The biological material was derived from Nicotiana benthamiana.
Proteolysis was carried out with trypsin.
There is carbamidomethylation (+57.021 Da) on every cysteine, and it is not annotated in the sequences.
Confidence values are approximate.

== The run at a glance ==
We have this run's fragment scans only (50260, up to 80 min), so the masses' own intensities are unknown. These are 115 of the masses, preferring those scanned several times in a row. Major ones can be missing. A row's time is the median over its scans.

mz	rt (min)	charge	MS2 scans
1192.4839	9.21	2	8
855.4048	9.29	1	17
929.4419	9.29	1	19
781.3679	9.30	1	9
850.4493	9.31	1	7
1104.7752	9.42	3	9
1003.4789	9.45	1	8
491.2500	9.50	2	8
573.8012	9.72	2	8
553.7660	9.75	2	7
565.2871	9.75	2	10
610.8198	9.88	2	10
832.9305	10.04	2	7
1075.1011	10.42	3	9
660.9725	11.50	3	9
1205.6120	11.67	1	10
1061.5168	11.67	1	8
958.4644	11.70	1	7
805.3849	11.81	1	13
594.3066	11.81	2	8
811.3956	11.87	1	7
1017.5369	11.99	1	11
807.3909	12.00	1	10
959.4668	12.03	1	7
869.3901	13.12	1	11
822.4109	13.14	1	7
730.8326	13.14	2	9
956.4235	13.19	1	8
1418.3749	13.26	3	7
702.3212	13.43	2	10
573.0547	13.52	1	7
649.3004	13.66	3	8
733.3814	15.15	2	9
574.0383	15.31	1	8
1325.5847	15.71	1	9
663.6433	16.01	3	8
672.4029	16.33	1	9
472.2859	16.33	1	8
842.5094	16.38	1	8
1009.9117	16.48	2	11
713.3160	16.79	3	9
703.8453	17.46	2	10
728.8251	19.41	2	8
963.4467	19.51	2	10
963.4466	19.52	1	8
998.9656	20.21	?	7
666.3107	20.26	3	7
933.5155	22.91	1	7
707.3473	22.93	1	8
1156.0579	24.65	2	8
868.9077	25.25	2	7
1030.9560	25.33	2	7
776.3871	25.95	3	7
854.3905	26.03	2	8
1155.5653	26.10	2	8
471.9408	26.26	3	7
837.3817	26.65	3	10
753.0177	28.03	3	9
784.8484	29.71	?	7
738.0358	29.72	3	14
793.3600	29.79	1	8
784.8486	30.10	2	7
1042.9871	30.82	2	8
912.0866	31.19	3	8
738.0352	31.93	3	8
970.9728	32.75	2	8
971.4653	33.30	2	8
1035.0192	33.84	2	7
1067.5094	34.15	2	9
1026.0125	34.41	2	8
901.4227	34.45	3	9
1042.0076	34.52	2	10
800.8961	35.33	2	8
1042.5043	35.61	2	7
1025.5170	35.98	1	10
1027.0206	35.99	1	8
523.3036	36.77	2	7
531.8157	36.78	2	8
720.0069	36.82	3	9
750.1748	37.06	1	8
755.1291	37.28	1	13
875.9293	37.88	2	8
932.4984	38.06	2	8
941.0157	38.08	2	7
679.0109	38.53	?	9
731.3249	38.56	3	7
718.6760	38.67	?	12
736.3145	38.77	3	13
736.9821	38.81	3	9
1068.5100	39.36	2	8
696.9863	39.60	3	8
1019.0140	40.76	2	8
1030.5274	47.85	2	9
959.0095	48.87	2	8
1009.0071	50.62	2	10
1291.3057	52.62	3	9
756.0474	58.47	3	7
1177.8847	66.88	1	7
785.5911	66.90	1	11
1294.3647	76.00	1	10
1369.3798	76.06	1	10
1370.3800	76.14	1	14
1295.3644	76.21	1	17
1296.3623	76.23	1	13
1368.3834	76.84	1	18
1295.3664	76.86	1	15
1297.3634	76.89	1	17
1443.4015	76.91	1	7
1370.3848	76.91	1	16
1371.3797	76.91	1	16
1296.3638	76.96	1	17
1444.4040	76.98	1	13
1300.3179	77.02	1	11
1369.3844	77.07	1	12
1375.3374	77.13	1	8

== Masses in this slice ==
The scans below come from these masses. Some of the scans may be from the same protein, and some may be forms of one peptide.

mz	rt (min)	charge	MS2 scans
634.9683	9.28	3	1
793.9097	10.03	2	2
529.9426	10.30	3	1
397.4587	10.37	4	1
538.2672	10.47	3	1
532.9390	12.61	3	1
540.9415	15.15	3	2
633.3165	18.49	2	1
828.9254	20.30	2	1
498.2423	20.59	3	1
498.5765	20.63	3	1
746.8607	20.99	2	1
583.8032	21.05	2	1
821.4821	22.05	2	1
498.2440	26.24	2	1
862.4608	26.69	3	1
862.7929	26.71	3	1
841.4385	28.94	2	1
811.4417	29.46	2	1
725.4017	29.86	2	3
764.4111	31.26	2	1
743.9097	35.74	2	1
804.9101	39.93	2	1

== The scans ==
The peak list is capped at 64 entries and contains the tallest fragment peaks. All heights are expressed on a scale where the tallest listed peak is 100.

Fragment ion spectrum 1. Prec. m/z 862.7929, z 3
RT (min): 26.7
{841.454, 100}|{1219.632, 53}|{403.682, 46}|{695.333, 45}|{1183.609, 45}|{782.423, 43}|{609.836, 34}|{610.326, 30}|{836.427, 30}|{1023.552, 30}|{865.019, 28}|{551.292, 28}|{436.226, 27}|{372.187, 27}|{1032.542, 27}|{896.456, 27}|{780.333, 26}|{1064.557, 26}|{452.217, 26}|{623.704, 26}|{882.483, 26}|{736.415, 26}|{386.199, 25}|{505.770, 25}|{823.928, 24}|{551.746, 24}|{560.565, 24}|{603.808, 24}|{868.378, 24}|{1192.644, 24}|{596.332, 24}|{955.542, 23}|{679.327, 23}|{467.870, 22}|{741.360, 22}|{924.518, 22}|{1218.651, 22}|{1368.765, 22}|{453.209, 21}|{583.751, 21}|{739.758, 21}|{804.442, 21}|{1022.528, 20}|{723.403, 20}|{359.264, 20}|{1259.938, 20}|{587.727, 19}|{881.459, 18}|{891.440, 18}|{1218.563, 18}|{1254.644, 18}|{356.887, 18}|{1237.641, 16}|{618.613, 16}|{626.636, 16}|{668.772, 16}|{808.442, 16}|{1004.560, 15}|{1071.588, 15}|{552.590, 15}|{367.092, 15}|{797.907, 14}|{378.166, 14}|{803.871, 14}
First choice: VSSIAEQHGIPVIADGGISNSGHIVK as its M+1 isotope
Assignment confidence: fairly confident, 90%
Source protein: Inosine-5'-monophosphate dehydrogenase (LOC104240449, A0A1U7XRQ1, Nicotiana sylvestris)
Fragment assignments: 359.264 (y3) | 372.187 (GISN internal) | 551.292 (b11-H2O++) | 736.415 (y7-H2O) | 782.423 (y16++) | 841.454 (y8) | 891.440 (b9-H2O) | 1022.528 (b10) | 1064.557 (y21++) | 1183.609 (y12) | 1218.651 (b12) | 1254.644 (y13)

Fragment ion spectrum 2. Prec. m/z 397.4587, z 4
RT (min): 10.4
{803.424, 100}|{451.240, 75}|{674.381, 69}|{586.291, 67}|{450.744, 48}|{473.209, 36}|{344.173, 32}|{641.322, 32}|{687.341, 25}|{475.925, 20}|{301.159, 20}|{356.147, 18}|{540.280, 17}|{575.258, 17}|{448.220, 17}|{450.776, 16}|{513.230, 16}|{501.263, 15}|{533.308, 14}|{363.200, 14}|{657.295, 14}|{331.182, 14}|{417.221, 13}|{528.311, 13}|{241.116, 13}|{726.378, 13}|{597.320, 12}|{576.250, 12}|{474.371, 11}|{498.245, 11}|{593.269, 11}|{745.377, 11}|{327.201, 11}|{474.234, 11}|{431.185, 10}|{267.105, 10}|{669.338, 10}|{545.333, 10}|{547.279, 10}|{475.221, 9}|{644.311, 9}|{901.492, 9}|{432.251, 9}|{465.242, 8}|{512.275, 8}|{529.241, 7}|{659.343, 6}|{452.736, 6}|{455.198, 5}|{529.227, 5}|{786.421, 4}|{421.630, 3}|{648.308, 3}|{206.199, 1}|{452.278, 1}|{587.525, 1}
First choice: GSRGDLTPEELKER
Assignment confidence: confident, 99%
Source protein: Hsp70-Hsp90 organizing protein 3-like (LOC107764535, A0AC58TQY0, Nicotiana tabacum)
Fragment assignments: 301.159 (b3) | 344.173 (b7++) | 432.251 (y3) | 448.220 (b9-H2O++) | 450.744 (y7++) | 455.198 (b5-H2O) | 473.209 (b5) | 501.263 (y8++) | 513.230 (b10-NH3++) | 528.311 (y4-NH3) | 545.333 (y4) | 586.291 (b6) | 597.320 (PEELK internal) | 659.343 (a7) | 669.338 (b7-H2O) | 674.381 (y5) | 687.341 (b7) | 803.424 (y6)

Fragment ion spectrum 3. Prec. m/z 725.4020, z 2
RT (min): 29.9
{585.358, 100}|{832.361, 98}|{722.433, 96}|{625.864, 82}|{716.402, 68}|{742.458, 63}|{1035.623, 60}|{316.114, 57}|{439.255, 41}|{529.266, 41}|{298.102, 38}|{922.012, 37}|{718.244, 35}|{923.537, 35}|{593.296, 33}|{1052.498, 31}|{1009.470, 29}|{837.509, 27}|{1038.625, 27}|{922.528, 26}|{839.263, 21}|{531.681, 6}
First choice: EADVISLHPILDK
Assignment confidence: fairly confident, 90%
Source protein: glycerate dehydrogenase (LOC104231464, A0A1U7X7A4, Nicotiana sylvestris)
Fragment assignments: 298.102 (b3-H2O) | 316.114 (b3) | 439.255 (PILD internal) | 585.358 (y5) | 716.402 (precursor-H2O++) | 722.433 (y6) | 922.528 (y8) | 1035.623 (y9)

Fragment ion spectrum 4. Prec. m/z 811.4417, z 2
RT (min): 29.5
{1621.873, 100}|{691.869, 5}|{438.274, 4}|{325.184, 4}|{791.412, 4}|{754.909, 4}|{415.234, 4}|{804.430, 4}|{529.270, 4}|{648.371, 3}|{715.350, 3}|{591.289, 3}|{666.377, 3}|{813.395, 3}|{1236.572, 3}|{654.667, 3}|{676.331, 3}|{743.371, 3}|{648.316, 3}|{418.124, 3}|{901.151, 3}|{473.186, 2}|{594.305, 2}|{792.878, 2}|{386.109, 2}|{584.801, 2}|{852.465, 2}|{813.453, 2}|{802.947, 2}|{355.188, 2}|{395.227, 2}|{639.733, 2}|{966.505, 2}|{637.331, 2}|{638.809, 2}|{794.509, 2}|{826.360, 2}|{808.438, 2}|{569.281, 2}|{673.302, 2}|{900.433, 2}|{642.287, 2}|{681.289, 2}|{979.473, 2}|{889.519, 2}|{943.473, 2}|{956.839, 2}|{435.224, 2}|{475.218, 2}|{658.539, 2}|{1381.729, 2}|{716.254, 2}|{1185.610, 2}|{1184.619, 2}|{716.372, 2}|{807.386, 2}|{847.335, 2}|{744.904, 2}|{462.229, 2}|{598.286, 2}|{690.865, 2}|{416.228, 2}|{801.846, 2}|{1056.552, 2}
First choice: (ac)-AKPVQIEVWNPNGK
Assignment confidence: fairly confident, 90%
Source protein: glycerate dehydrogenase (LOC104231464, A0A1U7X7A4, Nicotiana sylvestris)
Fragment assignments: 415.234 (y4) | 438.274 (b4) | 529.270 (y5) | 690.865 (y12++) | 715.350 (y6) | 754.909 (y13++) | 889.519 (b8-H2O) | 943.473 (y8) | 1056.552 (y9) | 1184.619 (y10) | 1621.873 (precursor)

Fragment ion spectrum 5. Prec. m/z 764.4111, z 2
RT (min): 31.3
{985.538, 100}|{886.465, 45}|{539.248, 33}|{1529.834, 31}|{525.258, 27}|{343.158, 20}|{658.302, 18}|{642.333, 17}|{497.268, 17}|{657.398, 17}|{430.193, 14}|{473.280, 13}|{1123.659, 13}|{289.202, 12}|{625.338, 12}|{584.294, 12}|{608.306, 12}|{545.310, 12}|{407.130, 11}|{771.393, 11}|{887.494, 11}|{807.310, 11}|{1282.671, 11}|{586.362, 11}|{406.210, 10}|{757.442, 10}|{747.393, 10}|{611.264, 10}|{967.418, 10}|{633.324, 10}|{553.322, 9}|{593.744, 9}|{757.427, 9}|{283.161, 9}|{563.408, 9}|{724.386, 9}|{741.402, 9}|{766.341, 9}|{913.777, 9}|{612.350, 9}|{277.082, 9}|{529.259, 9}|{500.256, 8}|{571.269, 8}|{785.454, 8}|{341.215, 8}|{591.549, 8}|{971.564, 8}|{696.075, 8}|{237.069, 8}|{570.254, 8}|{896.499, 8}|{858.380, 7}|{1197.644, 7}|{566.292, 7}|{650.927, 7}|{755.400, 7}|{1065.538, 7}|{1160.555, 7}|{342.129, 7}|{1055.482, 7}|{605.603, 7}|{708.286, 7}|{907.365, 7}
First choice: DINSLVEQNVQLR
Assignment confidence: fairly confident, 90%
Source protein: Nuclear-pore anchor (LOC104243124, A0A1U7XX72, Nicotiana sylvestris)
Fragment assignments: 341.215 (VQL internal) | 343.158 (b3) | 430.193 (b4) | 525.258 (b5-H2O) | 612.350 (y5-NH3) | 642.333 (b6) | 755.400 (precursor-H2O++) | 757.427 (y6) | 771.393 (b7) | 886.465 (y7) | 985.538 (y8) | 1282.671 (y11-NH3)

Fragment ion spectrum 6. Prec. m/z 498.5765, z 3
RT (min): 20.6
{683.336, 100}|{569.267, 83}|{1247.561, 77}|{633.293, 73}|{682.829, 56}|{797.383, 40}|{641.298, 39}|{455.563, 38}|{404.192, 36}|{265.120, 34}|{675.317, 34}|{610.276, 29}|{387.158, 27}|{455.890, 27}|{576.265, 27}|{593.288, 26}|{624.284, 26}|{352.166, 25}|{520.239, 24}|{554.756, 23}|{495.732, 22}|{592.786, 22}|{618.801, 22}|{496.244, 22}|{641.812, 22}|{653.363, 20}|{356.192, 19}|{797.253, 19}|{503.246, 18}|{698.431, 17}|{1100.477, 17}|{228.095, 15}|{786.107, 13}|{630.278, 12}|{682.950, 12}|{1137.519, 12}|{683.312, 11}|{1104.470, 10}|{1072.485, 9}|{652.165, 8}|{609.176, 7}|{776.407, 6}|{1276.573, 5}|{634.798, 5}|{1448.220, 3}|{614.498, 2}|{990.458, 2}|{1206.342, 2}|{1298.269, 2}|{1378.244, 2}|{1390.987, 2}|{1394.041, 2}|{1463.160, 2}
First choice: GAVQFFM(ox)KEYEK as its M+1 isotope
Assignment confidence: leaning, 70%
Source protein: Hsp70-Hsp90 organizing protein 3-like (LOC107764535, A0AC58TQY0, Nicotiana tabacum), if the peptide is right
Fragment assignments: 356.192 (b4) | 495.732 (y7++) | 569.267 (y8++) | 624.284 (y9-H2O++) | 633.293 (y9++) | 682.829 (y10++) | 683.336 (y10++ iso1) | 990.458 (y7) | 1137.519 (y8) | 1247.561 (y9-H2O)

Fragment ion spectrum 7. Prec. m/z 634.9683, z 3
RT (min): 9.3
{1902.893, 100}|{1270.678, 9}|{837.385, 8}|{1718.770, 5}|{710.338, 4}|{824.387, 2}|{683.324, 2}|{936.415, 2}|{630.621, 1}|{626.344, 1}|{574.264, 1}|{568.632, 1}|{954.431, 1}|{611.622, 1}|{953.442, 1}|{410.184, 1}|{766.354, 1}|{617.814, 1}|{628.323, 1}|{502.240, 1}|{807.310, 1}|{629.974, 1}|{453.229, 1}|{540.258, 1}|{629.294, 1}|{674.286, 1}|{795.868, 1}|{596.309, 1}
First choice: ALESHGNQIENDYKER
Assignment confidence: fairly confident, 90%
Source protein: Nuclear-pore anchor (LOC104243124, A0A1U7XX72, Nicotiana sylvestris)
Fragment assignments: 540.258 (b10++) | 629.294 (precursor-NH3+++) | 683.324 (y11++) | 710.338 (y5) | 824.387 (y6) | 837.385 (b8) | 1718.770 (y14) | 1902.893 (precursor)

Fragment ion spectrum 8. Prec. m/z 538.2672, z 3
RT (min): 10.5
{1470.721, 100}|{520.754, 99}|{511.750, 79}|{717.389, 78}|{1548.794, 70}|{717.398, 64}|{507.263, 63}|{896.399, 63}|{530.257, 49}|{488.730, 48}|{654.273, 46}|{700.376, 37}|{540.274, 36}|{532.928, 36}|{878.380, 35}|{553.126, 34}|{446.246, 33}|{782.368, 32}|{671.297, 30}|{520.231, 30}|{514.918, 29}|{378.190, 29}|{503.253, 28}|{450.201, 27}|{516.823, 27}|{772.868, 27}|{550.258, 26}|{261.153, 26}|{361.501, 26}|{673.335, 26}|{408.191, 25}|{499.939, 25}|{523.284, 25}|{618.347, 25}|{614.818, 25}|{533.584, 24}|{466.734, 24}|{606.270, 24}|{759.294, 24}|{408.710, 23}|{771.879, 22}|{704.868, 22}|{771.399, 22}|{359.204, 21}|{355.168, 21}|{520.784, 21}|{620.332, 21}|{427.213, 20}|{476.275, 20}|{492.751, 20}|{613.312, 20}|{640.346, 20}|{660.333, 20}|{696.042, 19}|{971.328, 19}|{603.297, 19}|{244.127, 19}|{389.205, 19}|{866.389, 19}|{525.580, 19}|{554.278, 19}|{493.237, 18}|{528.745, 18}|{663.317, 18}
First choice: AAQDHMKNPLVM(ox)NK
Assignment confidence: confident, 99%
Source protein: Hsp70-Hsp90 organizing protein 3-like (LOC107764535, A0AC58TQY0, Nicotiana tabacum)
Fragment assignments: 244.127 (y2-NH3) | 261.153 (y2) | 359.204 (y6++) | 408.191 (y3) | 507.263 (y4) | 603.297 (b11++) | 620.332 (y5) | 654.273 (b6) | 663.317 (y11-NH3++) | 700.376 (y6-NH3) | 717.398 (y6) | 782.368 (b7) | 878.380 (b8-H2O) | 896.399 (b8) | 1470.721 (y12)

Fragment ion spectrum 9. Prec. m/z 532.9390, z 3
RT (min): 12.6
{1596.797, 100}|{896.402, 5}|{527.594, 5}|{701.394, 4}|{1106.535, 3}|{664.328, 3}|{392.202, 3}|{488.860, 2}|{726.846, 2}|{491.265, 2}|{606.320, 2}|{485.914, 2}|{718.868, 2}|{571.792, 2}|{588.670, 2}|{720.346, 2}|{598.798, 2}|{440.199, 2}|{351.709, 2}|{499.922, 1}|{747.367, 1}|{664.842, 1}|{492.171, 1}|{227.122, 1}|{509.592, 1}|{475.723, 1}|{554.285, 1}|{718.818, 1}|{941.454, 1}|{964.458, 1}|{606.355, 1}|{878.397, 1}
First choice: AAQDHMKNPLVMNK
Assignment confidence: fairly confident, 90%
Source protein: Hsp70-Hsp90 organizing protein 3-like (LOC107764535, A0AC58TQY0, Nicotiana tabacum)
Fragment assignments: 392.202 (y3) | 440.199 (b8-NH3++) | 491.265 (y4) | 606.320 (y10++) | 701.394 (y6) | 718.868 (y12-H2O++) | 878.397 (b8-H2O) | 896.402 (b8) | 1106.535 (b10) | 1596.797 (precursor)

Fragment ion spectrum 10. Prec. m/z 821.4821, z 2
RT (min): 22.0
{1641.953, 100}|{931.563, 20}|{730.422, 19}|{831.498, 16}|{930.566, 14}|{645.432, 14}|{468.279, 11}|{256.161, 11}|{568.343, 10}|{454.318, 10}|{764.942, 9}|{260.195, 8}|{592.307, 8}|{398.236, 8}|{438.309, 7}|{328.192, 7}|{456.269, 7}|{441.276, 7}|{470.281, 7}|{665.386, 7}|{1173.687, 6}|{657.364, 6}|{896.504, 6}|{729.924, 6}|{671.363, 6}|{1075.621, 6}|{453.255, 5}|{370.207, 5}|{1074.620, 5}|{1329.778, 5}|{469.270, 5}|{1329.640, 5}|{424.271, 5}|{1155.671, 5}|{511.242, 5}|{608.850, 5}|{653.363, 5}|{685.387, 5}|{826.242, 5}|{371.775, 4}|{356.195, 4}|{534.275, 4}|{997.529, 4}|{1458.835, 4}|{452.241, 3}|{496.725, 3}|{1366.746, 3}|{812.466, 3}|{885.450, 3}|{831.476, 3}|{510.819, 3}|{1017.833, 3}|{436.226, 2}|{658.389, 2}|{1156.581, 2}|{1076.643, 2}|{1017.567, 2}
First choice: IAQGVVGSVADKGSILK
Assignment confidence: confident, 99%
Source protein: Inosine-5'-monophosphate dehydrogenase (LOC104240449, A0A1U7XRQ1, Nicotiana sylvestris)
Fragment assignments: 260.195 (y2) | 356.195 (AQGV internal) | 370.207 (b4) | 469.270 (b5) | 568.343 (b6) | 645.432 (y6) | 665.386 (y14++) | 764.942 (y16++) | 812.466 (precursor-H2O++) | 831.498 (y8) | 930.566 (y9) | 997.529 (b11) | 1074.620 (y11) | 1075.621 (y11 iso1) | 1155.671 (y12-H2O) | 1173.687 (y12) | 1329.778 (y14) | 1641.953 (precursor)

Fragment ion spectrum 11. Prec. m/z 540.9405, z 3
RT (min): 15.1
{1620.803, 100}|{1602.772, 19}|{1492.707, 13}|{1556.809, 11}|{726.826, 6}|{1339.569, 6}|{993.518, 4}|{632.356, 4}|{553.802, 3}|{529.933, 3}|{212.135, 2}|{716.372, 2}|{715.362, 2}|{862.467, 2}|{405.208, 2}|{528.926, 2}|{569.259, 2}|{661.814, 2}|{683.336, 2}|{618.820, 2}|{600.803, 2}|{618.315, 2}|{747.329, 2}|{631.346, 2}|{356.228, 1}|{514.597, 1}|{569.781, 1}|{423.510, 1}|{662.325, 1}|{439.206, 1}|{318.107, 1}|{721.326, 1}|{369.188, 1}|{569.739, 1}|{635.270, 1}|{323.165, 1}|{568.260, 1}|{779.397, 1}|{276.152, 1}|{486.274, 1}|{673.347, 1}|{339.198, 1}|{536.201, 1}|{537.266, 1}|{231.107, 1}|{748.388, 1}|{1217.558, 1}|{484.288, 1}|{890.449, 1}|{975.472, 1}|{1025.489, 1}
First choice: KGAVQFFM(ox)KEYEK
Assignment confidence: fairly confident, 90%
Source protein: Hsp70-Hsp90 organizing protein 3-like (LOC107764535, A0AC58TQY0, Nicotiana tabacum)
Fragment assignments: 276.152 (y2) | 339.198 (b4-NH3) | 356.228 (b4) | 484.288 (b5) | 537.266 (y8-CH4SO++) | 568.260 (y4) | 569.259 (y8++) | 631.346 (b6) | 673.347 (b11++) | 1492.707 (y12) | 1620.803 (precursor)

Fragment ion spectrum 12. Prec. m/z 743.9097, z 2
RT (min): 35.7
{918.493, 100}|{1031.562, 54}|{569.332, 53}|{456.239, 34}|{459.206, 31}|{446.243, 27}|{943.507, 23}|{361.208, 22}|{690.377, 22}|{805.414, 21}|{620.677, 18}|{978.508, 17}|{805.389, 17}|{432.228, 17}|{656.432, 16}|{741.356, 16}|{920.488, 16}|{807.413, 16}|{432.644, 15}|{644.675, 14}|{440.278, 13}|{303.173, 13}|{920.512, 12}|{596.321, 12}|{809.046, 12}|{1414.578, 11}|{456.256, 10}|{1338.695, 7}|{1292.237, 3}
First choice: LENVLLDETLTAR
Assignment confidence: fairly confident, 90%
Source protein: non-specific serine/threonine protein kinase (LOC104244823, A0A1U7YIH3, Nicotiana sylvestris)
Fragment assignments: 456.239 (b4) | 459.206 (LDET internal) | 569.332 (b5) | 690.377 (y6) | 805.414 (y7) | 918.493 (y8) | 1031.562 (y9)

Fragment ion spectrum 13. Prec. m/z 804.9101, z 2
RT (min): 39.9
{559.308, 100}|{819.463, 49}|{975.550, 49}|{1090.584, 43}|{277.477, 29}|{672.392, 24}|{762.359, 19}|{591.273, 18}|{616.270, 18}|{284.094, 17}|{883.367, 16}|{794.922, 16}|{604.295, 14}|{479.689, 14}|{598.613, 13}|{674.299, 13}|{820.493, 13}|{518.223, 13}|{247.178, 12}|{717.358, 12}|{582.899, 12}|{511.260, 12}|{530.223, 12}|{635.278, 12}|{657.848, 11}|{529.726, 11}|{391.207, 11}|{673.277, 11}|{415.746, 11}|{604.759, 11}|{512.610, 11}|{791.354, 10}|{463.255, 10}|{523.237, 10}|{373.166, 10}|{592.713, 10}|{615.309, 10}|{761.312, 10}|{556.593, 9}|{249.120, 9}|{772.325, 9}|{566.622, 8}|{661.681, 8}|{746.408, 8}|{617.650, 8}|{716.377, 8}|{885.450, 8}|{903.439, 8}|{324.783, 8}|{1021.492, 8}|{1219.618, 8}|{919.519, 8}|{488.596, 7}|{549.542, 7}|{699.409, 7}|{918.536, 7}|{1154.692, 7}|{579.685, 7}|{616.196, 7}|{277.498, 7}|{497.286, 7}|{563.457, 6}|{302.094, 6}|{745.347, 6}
First choice: EFLEDGVFIPTDVK
Assignment confidence: confident, 99%
Source protein: Parafibromin (LOC104238688, A0A1U7XH93, Nicotiana sylvestris)
Fragment assignments: 249.120 (a2) | 559.308 (y5) | 657.848 (y12-H2O++) | 672.392 (y6) | 673.277 (b6-H2O) | 819.463 (y7) | 918.536 (y8) | 975.550 (y9) | 1090.584 (y10) | 1219.618 (y11)

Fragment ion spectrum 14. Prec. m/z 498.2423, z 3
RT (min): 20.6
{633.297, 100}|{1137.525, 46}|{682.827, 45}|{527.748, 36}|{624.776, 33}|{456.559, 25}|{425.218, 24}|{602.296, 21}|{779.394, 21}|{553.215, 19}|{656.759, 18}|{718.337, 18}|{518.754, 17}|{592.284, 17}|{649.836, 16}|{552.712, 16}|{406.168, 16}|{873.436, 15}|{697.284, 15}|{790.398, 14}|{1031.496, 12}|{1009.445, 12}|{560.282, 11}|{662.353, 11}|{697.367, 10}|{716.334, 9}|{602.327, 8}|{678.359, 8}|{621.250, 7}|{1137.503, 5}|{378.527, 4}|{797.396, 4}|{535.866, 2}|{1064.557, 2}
First choice: GAVQFFM(ox)KEYEK
Assignment confidence: fairly confident, 90%
Source protein: Hsp70-Hsp90 organizing protein 3-like (LOC107764535, A0AC58TQY0, Nicotiana tabacum)
Fragment assignments: 518.754 (b9-H2O++) | 527.748 (b9++) | 624.776 (y9-NH3++) | 633.297 (y9++) | 678.359 (y5-H2O) | 682.827 (y10++) | 718.337 (y11++) | 779.394 (y6-CH4SO) | 1137.525 (y8)

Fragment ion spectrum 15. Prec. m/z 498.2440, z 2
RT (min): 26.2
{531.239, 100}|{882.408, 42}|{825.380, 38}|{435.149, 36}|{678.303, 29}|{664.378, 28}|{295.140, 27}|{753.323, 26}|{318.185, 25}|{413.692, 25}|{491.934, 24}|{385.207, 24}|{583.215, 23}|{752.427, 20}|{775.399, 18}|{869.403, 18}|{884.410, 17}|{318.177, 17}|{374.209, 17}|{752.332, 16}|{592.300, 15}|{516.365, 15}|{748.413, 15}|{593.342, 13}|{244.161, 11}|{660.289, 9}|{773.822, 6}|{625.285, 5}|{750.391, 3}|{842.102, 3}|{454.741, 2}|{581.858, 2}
First choice: LGFFDGDPK
Assignment confidence: confident, 99%
Source protein: Probable beta-D-xylosidase 5 (LOC104228982, A0A1U7WIT2, Nicotiana sylvestris)
Fragment assignments: 244.161 (y2) | 318.185 (b3) | 435.149 (FDGD internal) | 531.239 (y5) | 660.289 (y6-H2O) | 678.303 (y6) | 752.332 (b7) | 825.380 (y7) | 882.408 (y8)

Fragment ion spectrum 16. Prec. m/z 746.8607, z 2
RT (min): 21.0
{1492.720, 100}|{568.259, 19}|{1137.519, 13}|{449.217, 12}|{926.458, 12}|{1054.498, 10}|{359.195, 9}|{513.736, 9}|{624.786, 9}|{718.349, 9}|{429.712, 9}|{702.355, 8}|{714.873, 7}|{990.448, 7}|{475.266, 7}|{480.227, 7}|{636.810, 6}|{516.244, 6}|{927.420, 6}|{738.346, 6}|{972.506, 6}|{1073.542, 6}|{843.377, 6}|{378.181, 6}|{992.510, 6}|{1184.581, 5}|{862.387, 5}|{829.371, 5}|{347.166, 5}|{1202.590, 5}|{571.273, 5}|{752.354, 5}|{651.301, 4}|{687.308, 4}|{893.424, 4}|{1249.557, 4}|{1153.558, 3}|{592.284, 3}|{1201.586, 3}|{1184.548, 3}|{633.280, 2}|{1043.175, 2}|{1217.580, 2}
First choice: GAVQFFM(ox)KEYEK
Assignment confidence: confident, 99%
Source protein: Hsp70-Hsp90 organizing protein 3-like (LOC107764535, A0AC58TQY0, Nicotiana tabacum)
Fragment assignments: 568.259 (y4) | 624.786 (y9-NH3++) | 718.349 (y11++) | 738.346 (precursor-NH3++) | 843.377 (y6) | 926.458 (y7-CH4SO) | 990.448 (y7) | 1054.498 (b9) | 1137.519 (y8) | 1153.558 (b10-CH4SO) | 1201.586 (y9-CH4SO) | 1217.580 (b10)

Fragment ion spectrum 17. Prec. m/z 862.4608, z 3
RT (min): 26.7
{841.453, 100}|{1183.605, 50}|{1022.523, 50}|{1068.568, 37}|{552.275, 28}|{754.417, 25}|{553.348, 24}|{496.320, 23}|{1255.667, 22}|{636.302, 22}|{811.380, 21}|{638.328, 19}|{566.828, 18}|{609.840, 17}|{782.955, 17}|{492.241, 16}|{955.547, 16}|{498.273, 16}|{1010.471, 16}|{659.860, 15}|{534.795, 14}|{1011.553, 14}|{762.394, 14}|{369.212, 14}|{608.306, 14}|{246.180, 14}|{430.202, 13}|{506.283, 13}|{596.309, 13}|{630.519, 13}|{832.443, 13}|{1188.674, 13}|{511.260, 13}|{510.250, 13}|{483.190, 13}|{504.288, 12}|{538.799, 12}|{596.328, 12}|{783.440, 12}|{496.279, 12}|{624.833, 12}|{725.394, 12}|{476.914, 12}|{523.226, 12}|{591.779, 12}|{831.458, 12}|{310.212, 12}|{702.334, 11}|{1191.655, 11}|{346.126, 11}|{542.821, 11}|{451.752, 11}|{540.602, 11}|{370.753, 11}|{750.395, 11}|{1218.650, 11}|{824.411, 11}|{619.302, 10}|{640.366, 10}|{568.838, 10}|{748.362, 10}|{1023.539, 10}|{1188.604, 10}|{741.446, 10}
First choice: VSSIAEQHGIPVIADGGISNSGHIVK
Assignment confidence: fairly confident, 90%
Source protein: Inosine-5'-monophosphate dehydrogenase (LOC104240449, A0A1U7XRQ1, Nicotiana sylvestris)
Fragment assignments: 246.180 (y2) | 310.212 (IPV internal) | 369.212 (b4-H2O) | 496.320 (y4) | 506.283 (y10++) | 534.795 (y11++) | 553.348 (y5) | 619.302 (y13-NH3++) | 640.366 (y6) | 725.394 (y15-NH3++) | 750.395 (b15-H2O++) | 754.417 (y7) | 824.411 (y8-NH3) | 841.453 (y8) | 1011.553 (y10) | 1022.523 (b10) | 1068.568 (y11) | 1183.605 (y12) | 1218.650 (b12)

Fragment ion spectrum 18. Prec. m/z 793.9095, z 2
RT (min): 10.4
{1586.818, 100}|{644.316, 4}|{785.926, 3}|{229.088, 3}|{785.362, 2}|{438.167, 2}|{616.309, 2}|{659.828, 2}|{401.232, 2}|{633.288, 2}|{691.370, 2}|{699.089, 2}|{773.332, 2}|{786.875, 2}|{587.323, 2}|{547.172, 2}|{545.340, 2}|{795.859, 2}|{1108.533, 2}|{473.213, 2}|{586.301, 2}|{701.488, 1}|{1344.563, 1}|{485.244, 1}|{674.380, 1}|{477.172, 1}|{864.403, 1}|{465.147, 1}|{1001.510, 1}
The same neutral mass as scan 2, at another charge and at about the same time. Recurring here: that scan's b5, b6, y4 and y5.
First choice: GSRGDLTPEELKER
Assignment confidence: fairly confident, 90%
Source protein: Hsp70-Hsp90 organizing protein 3-like (LOC107764535, A0AC58TQY0, Nicotiana tabacum)
Fragment assignments: 473.213 (b5) | 545.340 (y4) | 586.301 (b6) | 674.380 (y5) | 1001.510 (y8) | 1586.818 (precursor)

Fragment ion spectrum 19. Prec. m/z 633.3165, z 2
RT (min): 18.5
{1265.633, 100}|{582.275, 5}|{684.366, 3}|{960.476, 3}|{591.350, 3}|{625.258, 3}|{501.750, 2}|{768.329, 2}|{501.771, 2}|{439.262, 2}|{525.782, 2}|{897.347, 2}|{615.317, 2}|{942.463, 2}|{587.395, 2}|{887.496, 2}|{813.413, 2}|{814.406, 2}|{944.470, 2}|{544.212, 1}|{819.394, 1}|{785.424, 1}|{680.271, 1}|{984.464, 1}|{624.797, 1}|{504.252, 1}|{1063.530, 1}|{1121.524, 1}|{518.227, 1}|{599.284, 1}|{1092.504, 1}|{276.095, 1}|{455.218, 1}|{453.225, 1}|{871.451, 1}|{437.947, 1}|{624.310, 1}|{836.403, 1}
First choice: RIVEADEFMR
Assignment confidence: fairly confident, 90%
Source protein: glycerate dehydrogenase (LOC104231464, A0A1U7X7A4, Nicotiana sylvestris)
Fragment assignments: 453.225 (y3) | 582.275 (y4) | 624.310 (precursor-H2O++) | 624.797 (precursor-NH3++) | 680.271 (y5-NH3) | 684.366 (b6) | 768.329 (y6) | 813.413 (b7) | 942.463 (b8-H2O) | 960.476 (b8) | 1092.504 (y9-NH3) | 1265.633 (precursor)

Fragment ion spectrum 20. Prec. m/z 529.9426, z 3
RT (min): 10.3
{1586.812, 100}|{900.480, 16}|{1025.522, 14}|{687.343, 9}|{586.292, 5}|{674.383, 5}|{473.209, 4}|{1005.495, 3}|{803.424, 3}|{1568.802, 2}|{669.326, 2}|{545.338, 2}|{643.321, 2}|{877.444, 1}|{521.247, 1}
First choice: GSRGDLTPEELKER as its M+1 isotope
Assignment confidence: fairly confident, 90%
Source protein: Hsp70-Hsp90 organizing protein 3-like (LOC107764535, A0AC58TQY0, Nicotiana tabacum)
Fragment assignments: 473.209 (b5) | 545.338 (y4) | 586.292 (b6) | 669.326 (b7-H2O) | 674.383 (y5) | 687.343 (b7) | 803.424 (y6) | 900.480 (y7) | 1586.812 (precursor)

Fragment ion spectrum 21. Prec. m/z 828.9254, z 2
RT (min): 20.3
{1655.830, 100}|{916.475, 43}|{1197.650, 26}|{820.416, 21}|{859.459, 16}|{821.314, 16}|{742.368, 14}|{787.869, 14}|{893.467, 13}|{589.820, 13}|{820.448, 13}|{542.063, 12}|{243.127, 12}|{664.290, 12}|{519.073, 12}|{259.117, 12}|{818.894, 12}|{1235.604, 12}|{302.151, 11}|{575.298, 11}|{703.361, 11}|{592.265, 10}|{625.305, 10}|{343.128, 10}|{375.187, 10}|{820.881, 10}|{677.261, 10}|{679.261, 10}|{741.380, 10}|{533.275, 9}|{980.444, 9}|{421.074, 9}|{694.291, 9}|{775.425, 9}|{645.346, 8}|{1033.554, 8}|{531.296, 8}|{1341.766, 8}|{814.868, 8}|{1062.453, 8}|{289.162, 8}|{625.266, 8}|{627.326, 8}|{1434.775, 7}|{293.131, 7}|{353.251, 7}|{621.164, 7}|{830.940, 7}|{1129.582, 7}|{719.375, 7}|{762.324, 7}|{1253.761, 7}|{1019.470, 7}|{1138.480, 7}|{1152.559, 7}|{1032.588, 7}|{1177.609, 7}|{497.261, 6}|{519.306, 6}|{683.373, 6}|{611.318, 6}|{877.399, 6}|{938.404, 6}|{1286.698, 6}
First choice: VGSESPLAGPDQLTSAK
Assignment confidence: fairly confident, 90%
Source protein: non-specific serine/threonine protein kinase (LOC104244823, A0A1U7YIH3, Nicotiana sylvestris)
Fragment assignments: 741.380 (b8) | 742.368 (y15-NH3++) | 820.416 (precursor-NH3++) | 859.459 (y8) | 916.475 (y9) | 1197.650 (y12)

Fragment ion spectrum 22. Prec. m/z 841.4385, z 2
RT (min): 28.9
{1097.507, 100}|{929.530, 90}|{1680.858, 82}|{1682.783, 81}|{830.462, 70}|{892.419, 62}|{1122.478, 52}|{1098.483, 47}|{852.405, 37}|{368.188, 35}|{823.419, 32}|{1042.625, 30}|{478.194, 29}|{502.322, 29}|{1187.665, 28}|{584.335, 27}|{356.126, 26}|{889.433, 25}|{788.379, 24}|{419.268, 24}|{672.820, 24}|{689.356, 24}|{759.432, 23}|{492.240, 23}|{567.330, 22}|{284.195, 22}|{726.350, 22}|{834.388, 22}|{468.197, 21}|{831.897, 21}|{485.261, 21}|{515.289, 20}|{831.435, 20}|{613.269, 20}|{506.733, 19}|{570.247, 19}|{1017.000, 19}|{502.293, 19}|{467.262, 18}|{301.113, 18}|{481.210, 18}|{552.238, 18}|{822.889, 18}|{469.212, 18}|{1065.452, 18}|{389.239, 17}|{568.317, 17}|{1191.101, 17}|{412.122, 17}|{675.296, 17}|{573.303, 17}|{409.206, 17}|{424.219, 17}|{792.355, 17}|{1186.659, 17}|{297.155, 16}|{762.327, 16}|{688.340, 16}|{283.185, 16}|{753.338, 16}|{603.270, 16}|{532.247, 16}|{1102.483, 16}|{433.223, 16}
First choice: FSSSSSGIVAEQLIEK
Assignment confidence: fairly confident, 90%
Source protein: Serine protease SPPA, chloroplastic isoform X2 (LOC104235361, A0A1U7X5M3, Nicotiana sylvestris)
Fragment assignments: 284.195 (IVA internal) | 389.239 (y3) | 478.194 (b5-H2O) | 502.322 (y4) | 753.338 (b8) | 759.432 (y6) | 830.462 (y7) | 834.388 (b9-H2O) | 852.405 (b9) | 929.530 (y8) | 1042.625 (y9) | 1186.659 (y11)

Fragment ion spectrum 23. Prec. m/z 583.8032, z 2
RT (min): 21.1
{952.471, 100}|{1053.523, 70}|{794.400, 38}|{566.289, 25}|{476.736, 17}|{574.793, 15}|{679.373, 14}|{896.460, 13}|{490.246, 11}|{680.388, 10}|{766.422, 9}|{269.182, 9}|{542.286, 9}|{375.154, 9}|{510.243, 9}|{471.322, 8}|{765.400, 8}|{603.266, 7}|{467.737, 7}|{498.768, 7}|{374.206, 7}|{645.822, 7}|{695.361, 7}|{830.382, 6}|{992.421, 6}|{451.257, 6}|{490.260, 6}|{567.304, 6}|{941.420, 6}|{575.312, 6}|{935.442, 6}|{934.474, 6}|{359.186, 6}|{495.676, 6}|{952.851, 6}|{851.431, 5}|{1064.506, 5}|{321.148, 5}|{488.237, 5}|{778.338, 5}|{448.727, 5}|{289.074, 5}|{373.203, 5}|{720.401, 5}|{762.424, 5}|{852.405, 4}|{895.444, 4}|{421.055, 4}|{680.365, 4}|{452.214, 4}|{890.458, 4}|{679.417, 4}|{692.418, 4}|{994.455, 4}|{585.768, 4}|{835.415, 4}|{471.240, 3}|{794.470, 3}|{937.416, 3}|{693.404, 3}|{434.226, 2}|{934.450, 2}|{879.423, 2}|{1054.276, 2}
First choice: ITGTDIDIYR
Assignment confidence: confident, 99%
Source protein: Pre-mRNA-splicing factor 38 (LOC104213602, A0A1U7V8Y3, Nicotiana sylvestris)
Fragment assignments: 321.148 (y2-NH3) | 373.203 (b4) | 451.257 (y3) | 467.737 (y8-H2O++) | 476.736 (y8++) | 488.237 (b5) | 566.289 (y4) | 574.793 (precursor-H2O++) | 679.373 (y5) | 794.400 (y6) | 895.444 (y7) | 934.450 (y8-H2O) | 935.442 (y8-NH3) | 952.471 (y8) | 1053.523 (y9)

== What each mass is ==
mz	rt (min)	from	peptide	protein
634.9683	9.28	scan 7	ALESHGNQIENDYKER	Nuclear-pore anchor (A0A1U7XX72)
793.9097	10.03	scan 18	GSRGDLTPEELKER	Hsp70-Hsp90 organizing protein 3-like (A0AC58TQY0)
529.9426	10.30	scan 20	GSRGDLTPEELKER as its M+1 isotope	Hsp70-Hsp90 organizing protein 3-like (A0AC58TQY0)
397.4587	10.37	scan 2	GSRGDLTPEELKER	Hsp70-Hsp90 organizing protein 3-like (A0AC58TQY0)
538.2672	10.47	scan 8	AAQDHMKNPLVM(ox)NK	Hsp70-Hsp90 organizing protein 3-like (A0AC58TQY0)
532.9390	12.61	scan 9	AAQDHMKNPLVMNK	Hsp70-Hsp90 organizing protein 3-like (A0AC58TQY0)
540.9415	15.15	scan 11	KGAVQFFM(ox)KEYEK	Hsp70-Hsp90 organizing protein 3-like (A0AC58TQY0)
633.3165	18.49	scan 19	RIVEADEFMR	glycerate dehydrogenase (A0A1U7X7A4)
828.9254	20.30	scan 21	VGSESPLAGPDQLTSAK	non-specific serine/threonine protein kinase (A0A1U7YIH3)
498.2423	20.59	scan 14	GAVQFFM(ox)KEYEK	Hsp70-Hsp90 organizing protein 3-like (A0AC58TQY0)
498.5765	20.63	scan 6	GAVQFFM(ox)KEYEK as its M+1 isotope (uncertain)	Hsp70-Hsp90 organizing protein 3-like (A0AC58TQY0), if the peptide is right
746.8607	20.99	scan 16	GAVQFFM(ox)KEYEK	Hsp70-Hsp90 organizing protein 3-like (A0AC58TQY0)
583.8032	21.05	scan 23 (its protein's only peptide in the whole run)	ITGTDIDIYR	Pre-mRNA-splicing factor 38 (A0A1U7V8Y3) (rests on one peptide)
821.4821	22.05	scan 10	IAQGVVGSVADKGSILK	Inosine-5'-monophosphate dehydrogenase (A0A1U7XRQ1)
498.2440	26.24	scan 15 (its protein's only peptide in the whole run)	LGFFDGDPK	Probable beta-D-xylosidase 5 (A0A1U7WIT2) (rests on one peptide)
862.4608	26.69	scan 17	VSSIAEQHGIPVIADGGISNSGHIVK	Inosine-5'-monophosphate dehydrogenase (A0A1U7XRQ1)
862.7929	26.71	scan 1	VSSIAEQHGIPVIADGGISNSGHIVK as its M+1 isotope	Inosine-5'-monophosphate dehydrogenase (A0A1U7XRQ1)
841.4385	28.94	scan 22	FSSSSSGIVAEQLIEK	Serine protease SPPA, chloroplastic isoform X2 (A0A1U7X5M3)
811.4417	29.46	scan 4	(ac)-AKPVQIEVWNPNGK	glycerate dehydrogenase (A0A1U7X7A4)
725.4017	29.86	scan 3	EADVISLHPILDK	glycerate dehydrogenase (A0A1U7X7A4)
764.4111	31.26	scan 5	DINSLVEQNVQLR	Nuclear-pore anchor (A0A1U7XX72)
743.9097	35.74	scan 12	LENVLLDETLTAR	non-specific serine/threonine protein kinase (A0A1U7YIH3)
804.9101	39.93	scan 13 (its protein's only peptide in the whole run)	EFLEDGVFIPTDVK	Parafibromin (A0A1U7XH93) (rests on one peptide)

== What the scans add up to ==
- Scans 1, 10 and 17: 2 peptides of Inosine-5'-monophosphate dehydrogenase (LOC104240449, A0A1U7XRQ1, Nicotiana sylvestris). These scans cover residues 337-362 and 424-440 of its 499 residues.
- Scans 2, 8, 9, 11, 14, 16, 18 and 20: 4 peptides of Hsp70-Hsp90 organizing protein 3-like (LOC107764535, A0AC58TQY0, Nicotiana tabacum). These scans cover residues 461-473, 505-518 and 550-563 of its 576 residues. Scan 6 may belong here too.
- Scans 3, 4 and 19: 3 peptides of glycerate dehydrogenase (LOC104231464, A0A1U7X7A4, Nicotiana sylvestris). These scans cover residues 2-15, 137-146 and 236-248 of its 386 residues.
- Scans 5 and 7: 2 peptides of Nuclear-pore anchor (LOC104243124, A0A1U7XX72, Nicotiana sylvestris). These scans cover residues 308-323 and 568-580 of its 2045 residues.
- Scans 12 and 21: 2 peptides of non-specific serine/threonine protein kinase (LOC104244823, A0A1U7YIH3, Nicotiana sylvestris). These scans cover residues 578-590 and 602-618 of its 743 residues.